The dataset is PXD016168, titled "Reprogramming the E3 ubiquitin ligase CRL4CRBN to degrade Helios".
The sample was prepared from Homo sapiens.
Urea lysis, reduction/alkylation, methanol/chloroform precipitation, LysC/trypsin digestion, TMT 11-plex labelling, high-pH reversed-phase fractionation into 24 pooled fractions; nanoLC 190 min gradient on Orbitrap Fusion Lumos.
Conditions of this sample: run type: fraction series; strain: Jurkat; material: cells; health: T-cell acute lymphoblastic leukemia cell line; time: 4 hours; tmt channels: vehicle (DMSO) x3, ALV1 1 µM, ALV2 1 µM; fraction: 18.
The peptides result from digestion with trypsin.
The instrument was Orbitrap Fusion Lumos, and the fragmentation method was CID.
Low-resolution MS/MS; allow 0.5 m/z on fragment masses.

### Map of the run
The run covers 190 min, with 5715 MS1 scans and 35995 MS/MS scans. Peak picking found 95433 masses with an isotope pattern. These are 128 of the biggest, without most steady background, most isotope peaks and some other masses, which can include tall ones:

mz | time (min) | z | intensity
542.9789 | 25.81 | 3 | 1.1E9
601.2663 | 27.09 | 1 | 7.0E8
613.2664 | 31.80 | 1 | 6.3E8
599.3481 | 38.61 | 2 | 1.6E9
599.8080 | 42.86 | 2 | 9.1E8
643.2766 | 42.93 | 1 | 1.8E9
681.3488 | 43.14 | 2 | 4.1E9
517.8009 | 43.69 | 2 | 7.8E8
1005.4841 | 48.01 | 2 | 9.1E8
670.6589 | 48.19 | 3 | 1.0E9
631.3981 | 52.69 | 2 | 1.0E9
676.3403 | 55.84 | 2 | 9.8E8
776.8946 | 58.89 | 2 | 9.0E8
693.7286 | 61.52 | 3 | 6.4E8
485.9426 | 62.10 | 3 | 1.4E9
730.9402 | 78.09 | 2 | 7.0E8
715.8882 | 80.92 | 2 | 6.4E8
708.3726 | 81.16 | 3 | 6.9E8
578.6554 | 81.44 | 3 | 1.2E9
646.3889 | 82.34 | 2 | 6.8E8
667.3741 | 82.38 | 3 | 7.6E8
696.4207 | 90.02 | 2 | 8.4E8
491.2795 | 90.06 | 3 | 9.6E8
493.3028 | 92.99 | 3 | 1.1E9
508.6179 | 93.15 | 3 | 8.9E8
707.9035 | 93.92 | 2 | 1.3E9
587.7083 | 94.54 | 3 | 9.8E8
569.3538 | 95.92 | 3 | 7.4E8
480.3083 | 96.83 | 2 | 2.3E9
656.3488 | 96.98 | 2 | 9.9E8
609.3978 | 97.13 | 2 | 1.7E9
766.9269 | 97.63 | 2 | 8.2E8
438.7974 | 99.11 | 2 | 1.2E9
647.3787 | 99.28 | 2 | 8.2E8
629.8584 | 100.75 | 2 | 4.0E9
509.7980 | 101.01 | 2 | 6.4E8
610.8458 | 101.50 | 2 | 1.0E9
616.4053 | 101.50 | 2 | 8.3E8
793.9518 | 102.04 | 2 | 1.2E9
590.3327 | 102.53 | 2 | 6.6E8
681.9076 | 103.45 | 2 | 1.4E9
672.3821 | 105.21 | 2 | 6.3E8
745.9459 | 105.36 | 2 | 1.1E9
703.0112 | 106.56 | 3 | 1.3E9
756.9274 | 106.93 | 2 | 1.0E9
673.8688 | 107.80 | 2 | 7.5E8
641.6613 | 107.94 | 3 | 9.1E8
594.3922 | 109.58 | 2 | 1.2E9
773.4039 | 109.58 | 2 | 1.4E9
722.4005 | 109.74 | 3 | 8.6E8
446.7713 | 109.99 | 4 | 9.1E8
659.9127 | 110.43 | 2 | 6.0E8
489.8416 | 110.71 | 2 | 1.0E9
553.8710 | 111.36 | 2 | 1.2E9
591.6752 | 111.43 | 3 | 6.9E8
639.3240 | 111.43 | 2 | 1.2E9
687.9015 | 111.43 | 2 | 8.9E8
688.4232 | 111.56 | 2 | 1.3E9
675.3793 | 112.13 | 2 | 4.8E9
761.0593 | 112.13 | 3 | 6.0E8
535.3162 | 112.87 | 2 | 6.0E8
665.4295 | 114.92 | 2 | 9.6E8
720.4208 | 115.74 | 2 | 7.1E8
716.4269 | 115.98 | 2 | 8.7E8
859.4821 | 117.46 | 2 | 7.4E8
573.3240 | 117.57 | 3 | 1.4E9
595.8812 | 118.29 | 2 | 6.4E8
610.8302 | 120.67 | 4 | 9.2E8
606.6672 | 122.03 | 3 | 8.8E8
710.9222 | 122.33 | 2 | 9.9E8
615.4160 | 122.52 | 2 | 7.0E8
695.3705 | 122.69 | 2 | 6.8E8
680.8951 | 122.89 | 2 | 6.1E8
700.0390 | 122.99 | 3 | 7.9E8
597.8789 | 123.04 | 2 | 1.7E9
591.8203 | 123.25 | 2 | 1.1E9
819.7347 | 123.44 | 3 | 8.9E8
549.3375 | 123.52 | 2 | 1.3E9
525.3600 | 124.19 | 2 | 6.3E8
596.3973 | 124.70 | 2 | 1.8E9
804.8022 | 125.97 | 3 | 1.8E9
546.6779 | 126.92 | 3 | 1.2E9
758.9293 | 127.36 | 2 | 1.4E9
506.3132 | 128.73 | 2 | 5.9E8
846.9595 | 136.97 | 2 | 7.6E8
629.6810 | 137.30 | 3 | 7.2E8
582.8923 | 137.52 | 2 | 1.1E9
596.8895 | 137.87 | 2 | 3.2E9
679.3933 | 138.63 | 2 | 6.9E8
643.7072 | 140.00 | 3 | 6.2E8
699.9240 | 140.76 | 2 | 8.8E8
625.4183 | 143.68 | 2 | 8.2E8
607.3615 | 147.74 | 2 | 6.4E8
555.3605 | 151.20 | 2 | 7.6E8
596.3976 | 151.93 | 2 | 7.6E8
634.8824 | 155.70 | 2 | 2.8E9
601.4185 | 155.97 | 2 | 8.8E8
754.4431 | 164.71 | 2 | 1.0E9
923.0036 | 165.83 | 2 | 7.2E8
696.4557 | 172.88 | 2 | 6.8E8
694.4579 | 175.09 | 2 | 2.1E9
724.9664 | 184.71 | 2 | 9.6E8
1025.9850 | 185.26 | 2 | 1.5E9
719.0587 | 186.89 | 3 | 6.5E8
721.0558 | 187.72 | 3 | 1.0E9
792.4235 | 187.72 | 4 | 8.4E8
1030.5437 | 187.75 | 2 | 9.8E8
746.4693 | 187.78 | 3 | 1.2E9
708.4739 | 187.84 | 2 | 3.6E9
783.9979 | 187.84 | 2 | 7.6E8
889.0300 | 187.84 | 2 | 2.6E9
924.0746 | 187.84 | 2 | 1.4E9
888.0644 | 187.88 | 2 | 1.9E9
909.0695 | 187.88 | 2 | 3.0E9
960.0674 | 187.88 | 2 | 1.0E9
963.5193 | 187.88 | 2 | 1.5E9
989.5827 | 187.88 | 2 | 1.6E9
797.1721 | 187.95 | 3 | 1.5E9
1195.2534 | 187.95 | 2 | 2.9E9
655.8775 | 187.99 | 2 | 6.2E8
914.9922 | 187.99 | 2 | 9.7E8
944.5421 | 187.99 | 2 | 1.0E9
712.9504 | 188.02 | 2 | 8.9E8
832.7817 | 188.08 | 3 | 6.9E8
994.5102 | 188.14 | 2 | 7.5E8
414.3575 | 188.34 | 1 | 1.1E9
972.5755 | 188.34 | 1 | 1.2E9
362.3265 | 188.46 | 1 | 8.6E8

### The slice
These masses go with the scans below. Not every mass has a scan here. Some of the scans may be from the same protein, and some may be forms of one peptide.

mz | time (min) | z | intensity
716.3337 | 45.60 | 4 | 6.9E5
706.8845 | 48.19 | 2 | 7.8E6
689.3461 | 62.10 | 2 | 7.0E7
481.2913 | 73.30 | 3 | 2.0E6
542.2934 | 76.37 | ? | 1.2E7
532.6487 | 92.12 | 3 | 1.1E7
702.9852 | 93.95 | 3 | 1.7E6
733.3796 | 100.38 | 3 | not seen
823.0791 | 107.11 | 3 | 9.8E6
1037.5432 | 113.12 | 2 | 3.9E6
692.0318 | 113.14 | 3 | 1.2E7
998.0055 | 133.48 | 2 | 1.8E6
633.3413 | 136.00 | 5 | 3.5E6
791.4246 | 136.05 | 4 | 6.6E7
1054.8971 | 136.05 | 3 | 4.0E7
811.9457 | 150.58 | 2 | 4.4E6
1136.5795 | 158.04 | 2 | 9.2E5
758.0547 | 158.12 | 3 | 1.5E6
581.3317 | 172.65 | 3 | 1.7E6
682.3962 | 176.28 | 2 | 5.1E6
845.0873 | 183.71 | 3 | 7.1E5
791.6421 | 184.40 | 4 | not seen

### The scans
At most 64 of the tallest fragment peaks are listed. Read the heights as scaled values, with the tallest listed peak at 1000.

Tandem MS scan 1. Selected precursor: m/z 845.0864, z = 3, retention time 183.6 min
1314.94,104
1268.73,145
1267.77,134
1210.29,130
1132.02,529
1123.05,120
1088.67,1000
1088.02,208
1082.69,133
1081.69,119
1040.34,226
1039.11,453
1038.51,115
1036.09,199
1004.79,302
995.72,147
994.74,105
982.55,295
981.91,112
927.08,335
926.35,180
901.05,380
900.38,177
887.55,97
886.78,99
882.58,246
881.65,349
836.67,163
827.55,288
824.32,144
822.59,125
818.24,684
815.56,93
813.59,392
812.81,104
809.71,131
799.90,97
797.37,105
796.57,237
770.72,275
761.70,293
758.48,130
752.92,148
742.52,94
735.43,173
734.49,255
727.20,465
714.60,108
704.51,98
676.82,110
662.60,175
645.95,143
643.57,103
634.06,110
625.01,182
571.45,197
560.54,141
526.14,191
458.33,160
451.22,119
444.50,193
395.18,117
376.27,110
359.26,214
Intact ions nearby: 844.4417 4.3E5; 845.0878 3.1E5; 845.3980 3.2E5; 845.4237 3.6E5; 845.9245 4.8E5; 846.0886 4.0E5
Matched peaks: y3+ at 359.26, y4+ at 458.33, y5+ at 571.45, y6+ at 734.49, y7+ at 881.65, y8+ at 994.74, y9+ at 1081.69, y11+ at 1267.77, y13++ at 742.52, y14++ at 824.32, b4+ at 758.48, b5++ at 444.50, b6++ at 526.14, b8++ at 634.06, b9++ at 662.60, b10++ at 727.20, b11++ at 770.72, b13++ at 900.38, b14++ at 981.91, b15++ at 1038.51, b16++ at 1088.02, b17++ at 1132.02, y17-H2O++ at 1004.79, b12-H2O++ at 818.24, y7+ M+1 at 882.58
Best candidate: (+229.16)-DYHLEYSEGESLFYIVSPR - 0.99

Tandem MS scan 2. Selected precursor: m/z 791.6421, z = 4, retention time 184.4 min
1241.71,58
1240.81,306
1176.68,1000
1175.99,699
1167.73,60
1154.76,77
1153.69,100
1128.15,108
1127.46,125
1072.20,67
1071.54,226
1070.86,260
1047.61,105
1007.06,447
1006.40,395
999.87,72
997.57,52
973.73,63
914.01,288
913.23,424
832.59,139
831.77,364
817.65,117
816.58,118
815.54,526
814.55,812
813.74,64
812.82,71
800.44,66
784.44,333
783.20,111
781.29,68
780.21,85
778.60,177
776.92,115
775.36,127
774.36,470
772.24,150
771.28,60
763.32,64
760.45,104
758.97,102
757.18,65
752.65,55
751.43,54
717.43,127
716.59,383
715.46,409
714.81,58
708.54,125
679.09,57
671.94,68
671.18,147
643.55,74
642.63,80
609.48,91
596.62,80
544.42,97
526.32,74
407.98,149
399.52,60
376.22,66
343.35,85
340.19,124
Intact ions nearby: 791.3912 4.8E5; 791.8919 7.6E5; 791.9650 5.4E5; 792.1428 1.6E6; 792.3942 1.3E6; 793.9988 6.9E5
Matched peaks: y13++ at 774.36, y14++ at 831.77, y15++ at 913.23, y16++ at 1006.40, y16+++ at 671.18, y17++ at 1070.86, y19++ at 1175.99, y19+++ at 784.44, b3+ at 544.42, b5+ at 715.46, b6+ at 814.55, b6++ at 407.98, b9+ at 1153.69, b3-H2O+ at 526.32, b12-H2O++ at 800.44, b6+ M+1 at 815.54, b9+ M+1 at 1154.76
Best candidate: (+229.16)-NTVGNVPLEWYDDFPHVGYDLDGRR - 0.99

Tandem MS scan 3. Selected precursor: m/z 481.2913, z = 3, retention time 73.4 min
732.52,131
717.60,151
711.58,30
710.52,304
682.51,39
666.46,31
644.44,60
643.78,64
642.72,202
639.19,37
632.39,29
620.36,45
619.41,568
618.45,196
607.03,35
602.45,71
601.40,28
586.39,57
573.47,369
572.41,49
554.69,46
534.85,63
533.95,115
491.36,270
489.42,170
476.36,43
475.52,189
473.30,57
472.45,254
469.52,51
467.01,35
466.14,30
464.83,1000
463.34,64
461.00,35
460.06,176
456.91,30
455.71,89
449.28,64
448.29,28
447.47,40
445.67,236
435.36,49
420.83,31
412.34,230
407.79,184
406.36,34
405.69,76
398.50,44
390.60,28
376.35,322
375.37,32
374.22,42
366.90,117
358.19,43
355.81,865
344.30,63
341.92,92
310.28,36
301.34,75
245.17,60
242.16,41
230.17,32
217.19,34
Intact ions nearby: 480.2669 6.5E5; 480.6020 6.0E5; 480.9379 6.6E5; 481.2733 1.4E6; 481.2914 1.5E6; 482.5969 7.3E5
Matched peaks: y1+ at 376.35, y2+ at 491.36, y3+ at 619.41, y4+ at 732.52, y4++ at 366.90, y5++ at 435.36, b3+ at 573.47, b4+ at 710.52, b4++ at 355.81, b5++ at 412.34, b7++ at 533.95, y3-H2O+ at 601.40, y3-NH3+ at 602.45, prec-H2O+++ at 475.52, y3+ M+1 at 620.36, b4+ M+1 at 711.58
Best candidate: (+229.16)-MVLHIQDK(+229.16) - 0.99

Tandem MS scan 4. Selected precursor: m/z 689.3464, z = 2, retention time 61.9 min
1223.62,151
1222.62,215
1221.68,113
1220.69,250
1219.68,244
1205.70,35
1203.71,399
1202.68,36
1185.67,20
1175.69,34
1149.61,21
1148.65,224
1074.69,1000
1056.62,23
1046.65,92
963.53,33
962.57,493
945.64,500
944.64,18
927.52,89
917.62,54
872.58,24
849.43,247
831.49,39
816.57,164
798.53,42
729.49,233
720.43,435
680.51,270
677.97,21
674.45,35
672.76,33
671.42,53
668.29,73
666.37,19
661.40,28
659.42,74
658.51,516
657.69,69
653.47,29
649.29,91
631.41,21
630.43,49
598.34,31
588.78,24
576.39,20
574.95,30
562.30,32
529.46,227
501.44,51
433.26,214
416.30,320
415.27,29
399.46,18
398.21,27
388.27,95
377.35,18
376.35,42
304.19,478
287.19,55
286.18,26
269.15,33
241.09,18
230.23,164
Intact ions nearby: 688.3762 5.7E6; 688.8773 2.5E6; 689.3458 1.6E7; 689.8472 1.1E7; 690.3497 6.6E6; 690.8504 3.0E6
Matched peaks: y2+ at 304.19, y3+ at 433.26, y4+ at 562.30, y5+ at 649.29, y6+ at 720.43, y7+ at 849.43, y8+ at 962.57, b1+ at 416.30, b2+ at 529.46, b3+ at 658.51, b4+ at 729.49, b5+ at 816.57, b6+ at 945.64, b7+ at 1074.69, b8+ at 1203.71, y2-H2O+ at 286.18, y2-NH3+ at 287.19, y3-H2O+ at 415.27, y7-H2O+ at 831.49, y8-H2O+ at 944.64, b5-H2O+ at 798.53, b6-H2O+ at 927.52, b7-H2O+ at 1056.62, b8-H2O+ at 1185.67, a1+ at 388.27, a2+ at 501.44, a3+ at 630.43, a6+ at 917.62, a7+ at 1046.65, a8+ at 1175.69, prec-H2O++ at 680.51, b3+ M+1 at 659.42, y8+ M+1 at 963.53
Best candidate: (+229.16)-WLEASEEER - 0.99

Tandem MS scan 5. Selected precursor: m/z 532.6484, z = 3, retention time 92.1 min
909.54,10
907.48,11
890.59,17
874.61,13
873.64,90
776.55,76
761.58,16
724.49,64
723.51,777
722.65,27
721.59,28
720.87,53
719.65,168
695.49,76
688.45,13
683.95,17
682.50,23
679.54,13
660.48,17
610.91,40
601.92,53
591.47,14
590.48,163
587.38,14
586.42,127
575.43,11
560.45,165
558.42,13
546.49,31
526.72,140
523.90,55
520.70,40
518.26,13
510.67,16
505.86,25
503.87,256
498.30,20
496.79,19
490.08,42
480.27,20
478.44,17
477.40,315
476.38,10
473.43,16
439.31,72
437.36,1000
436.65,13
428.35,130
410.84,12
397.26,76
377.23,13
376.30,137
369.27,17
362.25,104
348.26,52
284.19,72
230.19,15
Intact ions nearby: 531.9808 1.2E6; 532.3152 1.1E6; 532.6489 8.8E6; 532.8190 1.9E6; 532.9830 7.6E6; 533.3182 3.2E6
Matched peaks: y1+ at 376.30, y2+ at 477.40, y3+ at 590.48, y4+ at 719.65, y5+ at 776.55, y6+ at 873.64, y6++ at 437.36, y7++ at 505.86, b3+ at 586.42, b4+ at 723.51, b4++ at 362.25, b6++ at 439.31, b7++ at 503.87, b8++ at 560.45, b9++ at 610.91, y6-H2O++ at 428.35, b9-H2O++ at 601.92, a4+ at 695.49, prec-H2O+++ at 526.72, y1+ M+1 at 377.23, y2+ M+1 at 478.44, b3+ M+1 at 587.38, y3+ M+1 at 591.47, b4+ M+1 at 724.49, y6+ M+1 at 874.61
Best candidate: (+229.16)-WGLHPGELTK(+229.16) - 0.99

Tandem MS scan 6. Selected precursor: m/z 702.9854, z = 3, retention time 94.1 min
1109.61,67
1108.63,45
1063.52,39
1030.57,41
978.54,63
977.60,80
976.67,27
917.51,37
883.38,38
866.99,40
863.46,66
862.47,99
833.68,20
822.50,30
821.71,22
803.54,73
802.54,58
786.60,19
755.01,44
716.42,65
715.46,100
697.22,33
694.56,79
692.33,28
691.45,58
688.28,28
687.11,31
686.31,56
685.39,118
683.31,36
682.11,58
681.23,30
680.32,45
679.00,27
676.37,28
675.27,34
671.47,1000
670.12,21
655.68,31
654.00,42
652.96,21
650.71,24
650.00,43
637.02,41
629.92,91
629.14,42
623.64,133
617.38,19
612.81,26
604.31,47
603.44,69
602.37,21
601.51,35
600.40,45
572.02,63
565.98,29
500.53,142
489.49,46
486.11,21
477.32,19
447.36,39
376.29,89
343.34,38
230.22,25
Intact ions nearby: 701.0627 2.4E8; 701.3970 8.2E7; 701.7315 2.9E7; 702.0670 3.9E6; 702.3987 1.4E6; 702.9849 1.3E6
Matched peaks: y3+ at 343.34, y7+ at 715.46, y9+ at 977.60, y9++ at 489.49, y10+ at 1108.63, b7++ at 500.53, b8++ at 565.98, y11++ or b9++ at 623.64, b6+ or y8+ at 862.47, y9+ M+1 at 978.54
Best candidate: (+229.16)-GESDD(-18.01)FHMDFDSAVAPR - 0.40 / (+229.16)-GESD(-18.01)DFHMDFDSAVAPR - 0.35 / (+229.16)-GES(-18.01)DDFHMDFDSAVAPR - 0.10 / (+229.16)-GE(-18.01)SDDFHMDFDSAVAPR - 0.05
Positional isomers that this scan does not fully resolve.

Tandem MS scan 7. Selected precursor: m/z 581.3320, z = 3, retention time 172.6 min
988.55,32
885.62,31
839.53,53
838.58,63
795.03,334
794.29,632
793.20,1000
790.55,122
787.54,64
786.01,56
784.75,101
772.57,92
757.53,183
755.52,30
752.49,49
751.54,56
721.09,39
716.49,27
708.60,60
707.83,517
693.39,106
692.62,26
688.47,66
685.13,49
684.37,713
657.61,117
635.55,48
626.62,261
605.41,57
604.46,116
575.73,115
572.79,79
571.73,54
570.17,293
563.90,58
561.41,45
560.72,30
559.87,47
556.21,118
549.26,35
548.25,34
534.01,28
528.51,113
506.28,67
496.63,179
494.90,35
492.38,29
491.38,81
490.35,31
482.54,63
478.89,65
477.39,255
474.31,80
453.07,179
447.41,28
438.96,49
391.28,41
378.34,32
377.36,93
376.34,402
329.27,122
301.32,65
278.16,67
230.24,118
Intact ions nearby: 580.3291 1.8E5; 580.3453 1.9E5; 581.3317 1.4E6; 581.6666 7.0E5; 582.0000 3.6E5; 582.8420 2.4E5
Matched peaks: -
Best candidate: unidentified

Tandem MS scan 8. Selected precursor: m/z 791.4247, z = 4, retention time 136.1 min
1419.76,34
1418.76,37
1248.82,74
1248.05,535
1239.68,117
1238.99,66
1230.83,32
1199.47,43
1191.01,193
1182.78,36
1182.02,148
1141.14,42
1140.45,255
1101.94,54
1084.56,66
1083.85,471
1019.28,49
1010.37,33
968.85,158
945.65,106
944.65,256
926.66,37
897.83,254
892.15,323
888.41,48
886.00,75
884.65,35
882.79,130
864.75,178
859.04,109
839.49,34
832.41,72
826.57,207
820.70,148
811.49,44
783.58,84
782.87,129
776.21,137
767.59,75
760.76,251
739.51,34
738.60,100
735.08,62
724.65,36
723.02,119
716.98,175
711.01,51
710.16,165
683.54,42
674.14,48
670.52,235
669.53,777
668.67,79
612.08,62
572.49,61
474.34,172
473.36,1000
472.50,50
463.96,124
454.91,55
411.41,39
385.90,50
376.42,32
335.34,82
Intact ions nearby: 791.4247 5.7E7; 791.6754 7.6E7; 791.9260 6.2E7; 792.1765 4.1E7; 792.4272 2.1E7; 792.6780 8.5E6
Matched peaks: y1+ at 376.42, y3+ at 572.49, y4+ at 669.53, y4++ at 335.34, y5+ at 783.58, y6+ at 884.65, y23+++ at 897.83, b5+ at 683.54, b8+ at 944.65, b13++ at 724.65, b18++ at 1019.28, b19++ at 1083.85, b20++ at 1140.45, b21++ at 1191.01, b22++ at 1248.05, b7-H2O+ at 839.49, b8-H2O+ at 926.66, y2+ or b3+ at 473.36, b17++ or y15-H2O++ at 968.85, y4+ M+1 at 670.52, b8+ M+1 at 945.65
Best candidate: (+229.16)-GSVPLSSSPPATHFPDETEITNPVPK(+229.16) - 0.99

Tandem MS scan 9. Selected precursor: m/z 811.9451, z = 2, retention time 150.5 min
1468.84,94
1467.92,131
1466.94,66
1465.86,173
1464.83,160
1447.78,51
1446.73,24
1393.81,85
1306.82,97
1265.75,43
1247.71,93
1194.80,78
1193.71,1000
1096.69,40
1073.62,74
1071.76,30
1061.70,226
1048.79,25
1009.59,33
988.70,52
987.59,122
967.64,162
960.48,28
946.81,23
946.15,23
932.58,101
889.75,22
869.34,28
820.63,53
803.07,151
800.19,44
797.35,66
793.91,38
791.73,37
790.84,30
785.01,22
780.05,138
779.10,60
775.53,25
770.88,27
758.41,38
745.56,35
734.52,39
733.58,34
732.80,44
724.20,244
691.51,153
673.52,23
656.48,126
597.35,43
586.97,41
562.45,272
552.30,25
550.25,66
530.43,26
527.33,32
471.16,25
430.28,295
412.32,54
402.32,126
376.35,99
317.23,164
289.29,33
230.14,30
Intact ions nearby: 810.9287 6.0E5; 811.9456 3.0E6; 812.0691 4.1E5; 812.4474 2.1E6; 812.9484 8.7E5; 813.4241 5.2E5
Matched peaks: y1+ at 376.35, y2+ at 562.45, y3+ at 691.51, y4+ at 820.63, y5+ at 967.64, y6+ at 1096.69, y7+ at 1193.71, y7++ at 597.35, y8+ at 1306.82, b1+ at 317.23, b2+ at 430.28, b3+ at 527.33, b4+ at 656.48, b6+ at 932.58, b7+ at 1061.70, b8+ at 1247.71, y3-H2O+ at 673.52, b2-H2O+ at 412.32, a1+ at 289.29, a2+ at 402.32, a5+ at 775.53, prec-H2O++ at 803.07, y7+ M+1 at 1194.80
Best candidate: (+229.16)-SLPEFEEWK(+229.16) - 0.99

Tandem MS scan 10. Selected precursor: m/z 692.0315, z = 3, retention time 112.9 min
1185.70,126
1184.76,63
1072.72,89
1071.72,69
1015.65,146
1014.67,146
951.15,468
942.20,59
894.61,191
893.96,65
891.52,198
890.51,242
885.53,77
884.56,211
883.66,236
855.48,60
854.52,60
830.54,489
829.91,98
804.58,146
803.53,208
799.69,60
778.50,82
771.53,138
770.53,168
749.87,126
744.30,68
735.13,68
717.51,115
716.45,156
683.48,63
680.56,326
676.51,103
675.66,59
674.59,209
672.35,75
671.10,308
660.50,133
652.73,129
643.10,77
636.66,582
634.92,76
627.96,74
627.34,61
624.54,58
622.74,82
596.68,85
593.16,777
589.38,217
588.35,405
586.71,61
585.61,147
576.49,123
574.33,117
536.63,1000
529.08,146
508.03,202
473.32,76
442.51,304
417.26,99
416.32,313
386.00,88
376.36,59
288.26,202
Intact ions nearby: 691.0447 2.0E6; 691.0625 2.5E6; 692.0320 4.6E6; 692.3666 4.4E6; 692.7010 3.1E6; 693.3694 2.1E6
Matched peaks: y2+ at 288.26, y3+ at 416.32, y4+ at 473.32, y5+ at 588.35, y6+ at 716.45, y7+ at 803.53, y8+ at 890.51, y11++ at 596.68, b3+ at 574.33, b5+ at 770.53, b6+ at 883.66, b6++ at 442.51, b7+ at 1014.67, b7++ at 508.03, b8+ at 1071.72, b8++ at 536.63, b9+ at 1184.76, b9++ at 593.16, b10++ at 636.66, b14++ at 829.91, b15++ at 893.96, b10-H2O++ at 627.34, b11-H2O++ at 671.10, b12-H2O++ at 735.13, y3+ M+1 at 417.26
Best candidate: (+229.16)-TENPVIMGLSSQN(+0.98)GQLR - 0.95

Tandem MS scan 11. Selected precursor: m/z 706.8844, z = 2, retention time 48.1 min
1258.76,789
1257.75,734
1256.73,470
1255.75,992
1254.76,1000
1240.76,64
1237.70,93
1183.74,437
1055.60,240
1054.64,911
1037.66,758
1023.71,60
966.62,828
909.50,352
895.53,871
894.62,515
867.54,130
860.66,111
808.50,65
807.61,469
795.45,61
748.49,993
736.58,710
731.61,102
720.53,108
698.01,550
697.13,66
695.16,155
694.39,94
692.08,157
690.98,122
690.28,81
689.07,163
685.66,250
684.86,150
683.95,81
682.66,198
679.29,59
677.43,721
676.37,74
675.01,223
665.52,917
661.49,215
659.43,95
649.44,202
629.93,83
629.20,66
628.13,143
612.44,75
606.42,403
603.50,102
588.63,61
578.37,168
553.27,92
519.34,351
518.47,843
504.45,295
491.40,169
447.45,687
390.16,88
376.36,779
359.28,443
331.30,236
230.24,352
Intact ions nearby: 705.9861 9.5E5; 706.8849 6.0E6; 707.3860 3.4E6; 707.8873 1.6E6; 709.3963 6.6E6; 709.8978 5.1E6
Matched peaks: y1+ at 376.36, y2+ at 447.45, y3+ at 518.47, y4+ at 665.52, y5+ at 736.58, y6+ at 807.61, y7+ at 894.62, y8+ at 1054.64, b1+ at 359.28, b3+ at 606.42, b4+ at 677.43, b5+ at 748.49, b6+ at 895.53, b7+ at 966.62, b8+ at 1037.66, b4-H2O+ at 659.43, a1+ at 331.30, a2+ at 491.40, a3+ at 578.37, a4+ at 649.44, a6+ at 867.54, prec-H2O++ at 698.01, y6+ M+1 at 808.50, y8+ M+1 at 1055.60
Best candidate: (+229.16)-EC(+57.02)SAAFAAK(+229.16) - 0.99

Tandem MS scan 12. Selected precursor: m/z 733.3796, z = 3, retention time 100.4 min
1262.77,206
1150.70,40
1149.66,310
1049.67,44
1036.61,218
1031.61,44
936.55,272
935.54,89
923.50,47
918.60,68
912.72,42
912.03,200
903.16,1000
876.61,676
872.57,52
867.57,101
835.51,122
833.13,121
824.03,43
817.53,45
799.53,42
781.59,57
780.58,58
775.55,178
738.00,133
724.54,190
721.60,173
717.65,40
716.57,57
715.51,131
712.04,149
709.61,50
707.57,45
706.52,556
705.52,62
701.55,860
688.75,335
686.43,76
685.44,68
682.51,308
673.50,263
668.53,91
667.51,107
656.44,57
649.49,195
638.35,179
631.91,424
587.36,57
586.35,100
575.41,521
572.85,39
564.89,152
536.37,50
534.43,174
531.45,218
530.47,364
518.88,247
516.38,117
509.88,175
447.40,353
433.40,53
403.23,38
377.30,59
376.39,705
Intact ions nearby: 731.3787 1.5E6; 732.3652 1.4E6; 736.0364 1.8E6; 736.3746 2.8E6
Matched peaks: y1+ at 376.39, y2+ at 447.40, y3+ at 534.43, y4+ at 649.49, y5+ at 706.52, y6+ at 835.51, y7+ at 936.55, y8+ at 1049.67, y10++ at 638.35, y11++ at 688.75, b6+ at 923.50, b7+ at 1036.61, b7++ at 518.88, b8+ at 1149.66, b8++ at 575.41, b9+ at 1262.77, b9++ at 631.91, b10++ at 682.51, b12++ at 775.55, b13++ at 833.13, b14++ at 876.61, b15++ at 912.03, y6-H2O+ at 817.53, y8-H2O+ at 1031.61, b10-H2O++ at 673.50, b11-H2O++ at 738.00, b13-H2O++ at 824.03, b14-H2O++ at 867.57, b15-H2O++ at 903.16, y1+ M+1 at 377.30, y5+ M+1 at 707.57, b8+ M+1 at 1150.70
Best candidate: (+229.16)-N(+0.98)STEC(+57.02)TLILTEGDSAK(+229.16) - 0.90

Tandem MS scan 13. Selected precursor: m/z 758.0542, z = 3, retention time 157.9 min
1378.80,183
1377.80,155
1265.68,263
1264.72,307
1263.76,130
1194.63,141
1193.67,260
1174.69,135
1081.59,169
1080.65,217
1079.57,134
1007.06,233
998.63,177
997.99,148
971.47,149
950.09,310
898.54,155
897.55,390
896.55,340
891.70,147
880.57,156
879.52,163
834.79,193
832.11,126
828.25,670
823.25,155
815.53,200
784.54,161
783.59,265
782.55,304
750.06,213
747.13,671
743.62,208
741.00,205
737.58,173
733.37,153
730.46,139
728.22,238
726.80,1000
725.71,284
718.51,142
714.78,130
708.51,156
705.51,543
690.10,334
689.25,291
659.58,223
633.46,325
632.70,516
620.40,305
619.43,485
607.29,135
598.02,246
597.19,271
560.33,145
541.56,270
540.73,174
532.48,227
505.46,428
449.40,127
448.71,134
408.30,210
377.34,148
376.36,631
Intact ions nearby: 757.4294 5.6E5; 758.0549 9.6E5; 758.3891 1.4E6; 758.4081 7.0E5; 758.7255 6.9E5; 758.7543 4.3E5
Matched peaks: y1+ at 376.36, y2+ at 505.46, y3+ at 619.43, y4+ at 782.55, y5+ at 896.55, y7+ at 1080.65, y8+ at 1193.67, b10+ at 1079.57, b12+ at 1263.76, b12++ at 632.70, y5-NH3+ at 879.52, b13++ or b6-H2O+ at 689.25, y1+ M+1 at 377.34, y7+ M+1 at 1081.59, y8+ M+1 at 1194.63
Best candidate: NFAC(+57.02)LTTGDVIAINYNEK(+229.16) - 0.99

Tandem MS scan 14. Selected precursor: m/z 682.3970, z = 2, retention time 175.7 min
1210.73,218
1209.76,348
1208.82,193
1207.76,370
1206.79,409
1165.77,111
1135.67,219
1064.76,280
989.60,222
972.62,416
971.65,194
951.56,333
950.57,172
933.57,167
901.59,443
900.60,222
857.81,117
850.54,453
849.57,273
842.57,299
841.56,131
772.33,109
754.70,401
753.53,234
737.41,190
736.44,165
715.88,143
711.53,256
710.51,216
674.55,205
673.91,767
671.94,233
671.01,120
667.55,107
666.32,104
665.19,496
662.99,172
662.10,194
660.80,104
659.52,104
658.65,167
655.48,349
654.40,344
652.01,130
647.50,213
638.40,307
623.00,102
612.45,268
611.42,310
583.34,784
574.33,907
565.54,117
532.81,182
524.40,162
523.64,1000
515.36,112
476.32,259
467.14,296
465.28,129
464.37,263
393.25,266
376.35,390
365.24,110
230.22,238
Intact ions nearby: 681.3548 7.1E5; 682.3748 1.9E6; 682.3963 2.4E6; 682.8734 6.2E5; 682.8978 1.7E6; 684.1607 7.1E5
Matched peaks: y1+ at 376.35, y3+ at 654.40, y4+ at 753.53, y5+ at 900.60, y6+ at 971.65, b1+ at 393.25, b2+ at 464.37, b3+ at 611.42, b4+ at 710.51, b5+ at 841.56, a1+ at 365.24, a3+ at 583.34
Best candidate: (+229.16)-YAFVMFK(+229.16) - 0.99

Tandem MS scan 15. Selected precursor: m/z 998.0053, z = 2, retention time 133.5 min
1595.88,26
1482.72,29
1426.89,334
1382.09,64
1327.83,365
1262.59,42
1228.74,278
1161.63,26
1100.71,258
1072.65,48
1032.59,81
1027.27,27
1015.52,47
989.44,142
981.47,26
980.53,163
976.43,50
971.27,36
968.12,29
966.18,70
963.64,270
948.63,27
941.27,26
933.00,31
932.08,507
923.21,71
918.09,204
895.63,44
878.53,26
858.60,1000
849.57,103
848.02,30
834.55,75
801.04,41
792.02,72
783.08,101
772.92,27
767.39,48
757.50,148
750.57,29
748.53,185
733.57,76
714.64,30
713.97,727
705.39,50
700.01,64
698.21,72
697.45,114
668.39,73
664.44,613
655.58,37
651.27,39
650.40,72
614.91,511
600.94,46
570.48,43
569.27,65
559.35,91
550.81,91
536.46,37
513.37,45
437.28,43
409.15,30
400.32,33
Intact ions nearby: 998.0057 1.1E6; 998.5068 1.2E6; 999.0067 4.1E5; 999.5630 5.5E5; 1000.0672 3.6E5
Matched peaks: y5+ at 569.27, y6+ at 668.39, y7+ at 767.39, y8+ at 895.63, y9+ at 1032.59, y10+ at 1161.63, y11+ at 1262.59, y13+ at 1482.72, y14+ at 1595.88, b2+ at 400.32, b3+ at 513.37, b4+ at 570.48, b5+ at 733.57, b6+ at 834.55, b7+ at 963.64, b8+ at 1100.71, b8++ at 550.81, b9+ at 1228.74, b9++ at 614.91, b10+ at 1327.83, b10++ at 664.44, b11+ at 1426.89, b12++ at 757.50, b14++ at 858.60, b15++ at 932.08, y6-H2O+ at 650.40, y8-NH3+ at 878.53, y9-NH3+ at 1015.52, b12-H2O++ at 748.53, b14-H2O++ at 849.57, a8+ at 1072.65
Best candidate: (+229.16)-GILGYTEHQVVSSDFN - 0.99

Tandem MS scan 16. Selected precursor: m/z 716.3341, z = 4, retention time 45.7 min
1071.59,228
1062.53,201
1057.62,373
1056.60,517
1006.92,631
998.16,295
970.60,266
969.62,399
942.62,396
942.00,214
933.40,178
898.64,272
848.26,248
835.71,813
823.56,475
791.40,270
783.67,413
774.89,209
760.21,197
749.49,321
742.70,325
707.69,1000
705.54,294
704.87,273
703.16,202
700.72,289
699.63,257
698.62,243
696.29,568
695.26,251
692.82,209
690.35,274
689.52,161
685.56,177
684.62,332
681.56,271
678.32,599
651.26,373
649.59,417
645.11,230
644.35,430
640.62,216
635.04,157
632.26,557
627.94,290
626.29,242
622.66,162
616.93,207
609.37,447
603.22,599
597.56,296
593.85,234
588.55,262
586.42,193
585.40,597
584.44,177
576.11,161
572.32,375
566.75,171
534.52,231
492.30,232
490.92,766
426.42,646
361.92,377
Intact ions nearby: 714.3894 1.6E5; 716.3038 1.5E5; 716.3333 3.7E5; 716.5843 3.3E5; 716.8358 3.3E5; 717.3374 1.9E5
Matched peaks: y4+ at 492.30, y6+ at 678.32, y7+ at 749.49, y9+ at 969.62, y10+ at 1056.60, y13++ at 690.35, y15++ at 783.67, y17++ at 898.64, y18++ at 942.00, y19++ at 1006.92, b3+ at 585.40, b4++ at 361.92, b5++ at 426.42, b6++ at 490.92, b7++ at 534.52, b9++ at 649.59, b13++ at 835.71, b14+++ at 603.22, b15+++ at 632.26, b16+++ at 651.26, b4-NH3+ or b17+++ at 705.54, b3+ M+1 at 586.42, y9+ M+1 at 970.60
Best candidate: (+229.16)-QVQHEESTEGEADHSGYAGELGFR - 0.99

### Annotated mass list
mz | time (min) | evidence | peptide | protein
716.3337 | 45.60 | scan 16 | (+229.16)-QVQHEESTEGEADHSGYAGELGFR | UFD1
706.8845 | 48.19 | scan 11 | (+229.16)-EC(+57.02)SAAFAAK(+229.16) | RREB1
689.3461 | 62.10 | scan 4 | (+229.16)-WLEASEEER | BOP1
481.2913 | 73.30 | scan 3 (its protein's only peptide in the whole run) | (+229.16)-MVLHIQDK(+229.16) | TYW5 (rests on one peptide)
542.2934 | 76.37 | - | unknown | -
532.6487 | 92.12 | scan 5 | (+229.16)-WGLHPGELTK(+229.16) | RAI1
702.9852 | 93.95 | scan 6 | (+229.16)-GESDD(-18.01)FHMDFDSAVAPR (site uncertain) | TOP2A
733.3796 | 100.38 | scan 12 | (+229.16)-N(+0.98)STEC(+57.02)TLILTEGDSAK(+229.16) | TOP2A
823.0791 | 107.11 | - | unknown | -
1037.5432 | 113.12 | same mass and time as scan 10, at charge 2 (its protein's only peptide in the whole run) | (+229.16)-TENPVIMGLSSQN(+0.98)GQLR | DDX6 (rests on one peptide)
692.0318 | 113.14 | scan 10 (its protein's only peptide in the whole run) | (+229.16)-TENPVIMGLSSQN(+0.98)GQLR | DDX6 (rests on one peptide)
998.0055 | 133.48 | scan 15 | (+229.16)-GILGYTEHQVVSSDFN | GAPDH
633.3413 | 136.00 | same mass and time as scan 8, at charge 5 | (+229.16)-GSVPLSSSPPATHFPDETEITNPVPK(+229.16) | TOP2A
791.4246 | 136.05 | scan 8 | (+229.16)-GSVPLSSSPPATHFPDETEITNPVPK(+229.16) | TOP2A
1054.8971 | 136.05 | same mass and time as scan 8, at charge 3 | (+229.16)-GSVPLSSSPPATHFPDETEITNPVPK(+229.16) | TOP2A
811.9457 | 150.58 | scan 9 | (+229.16)-SLPEFEEWK(+229.16) | TOP2A
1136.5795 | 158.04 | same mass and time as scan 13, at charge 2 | NFAC(+57.02)LTTGDVIAINYNEK(+229.16) | UFD1
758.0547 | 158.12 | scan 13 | NFAC(+57.02)LTTGDVIAINYNEK(+229.16) | UFD1
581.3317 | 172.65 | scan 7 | unknown | -
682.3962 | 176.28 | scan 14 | (+229.16)-YAFVMFK(+229.16) | RBM12B
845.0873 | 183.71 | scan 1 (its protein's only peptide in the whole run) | (+229.16)-DYHLEYSEGESLFYIVSPR | VPS41 (rests on one peptide)
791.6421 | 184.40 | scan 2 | (+229.16)-NTVGNVPLEWYDDFPHVGYDLDGRR | BOP1

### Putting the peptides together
- Scans 2 and 4: 2 peptides of Ribosome biogenesis protein BOP1 (BOP1, Q14137). These scans cover residues 134-158 and 515-523 of its 746 residues.
- Scans 6, 8, 9 and 12: 4 peptides of DNA topoisomerase 2-alpha (TOP2A, P11388). These scans cover residues 451-466, 591-599, 1386-1411 and 1493-1509 of its 1531 residues.
- Scans 13 and 16: 2 peptides of Ubiquitin recognition factor in ER-associated degradation protein 1 (UFD1, Q92890). These scans cover residues 148-165 and 203-226 of its 307 residues.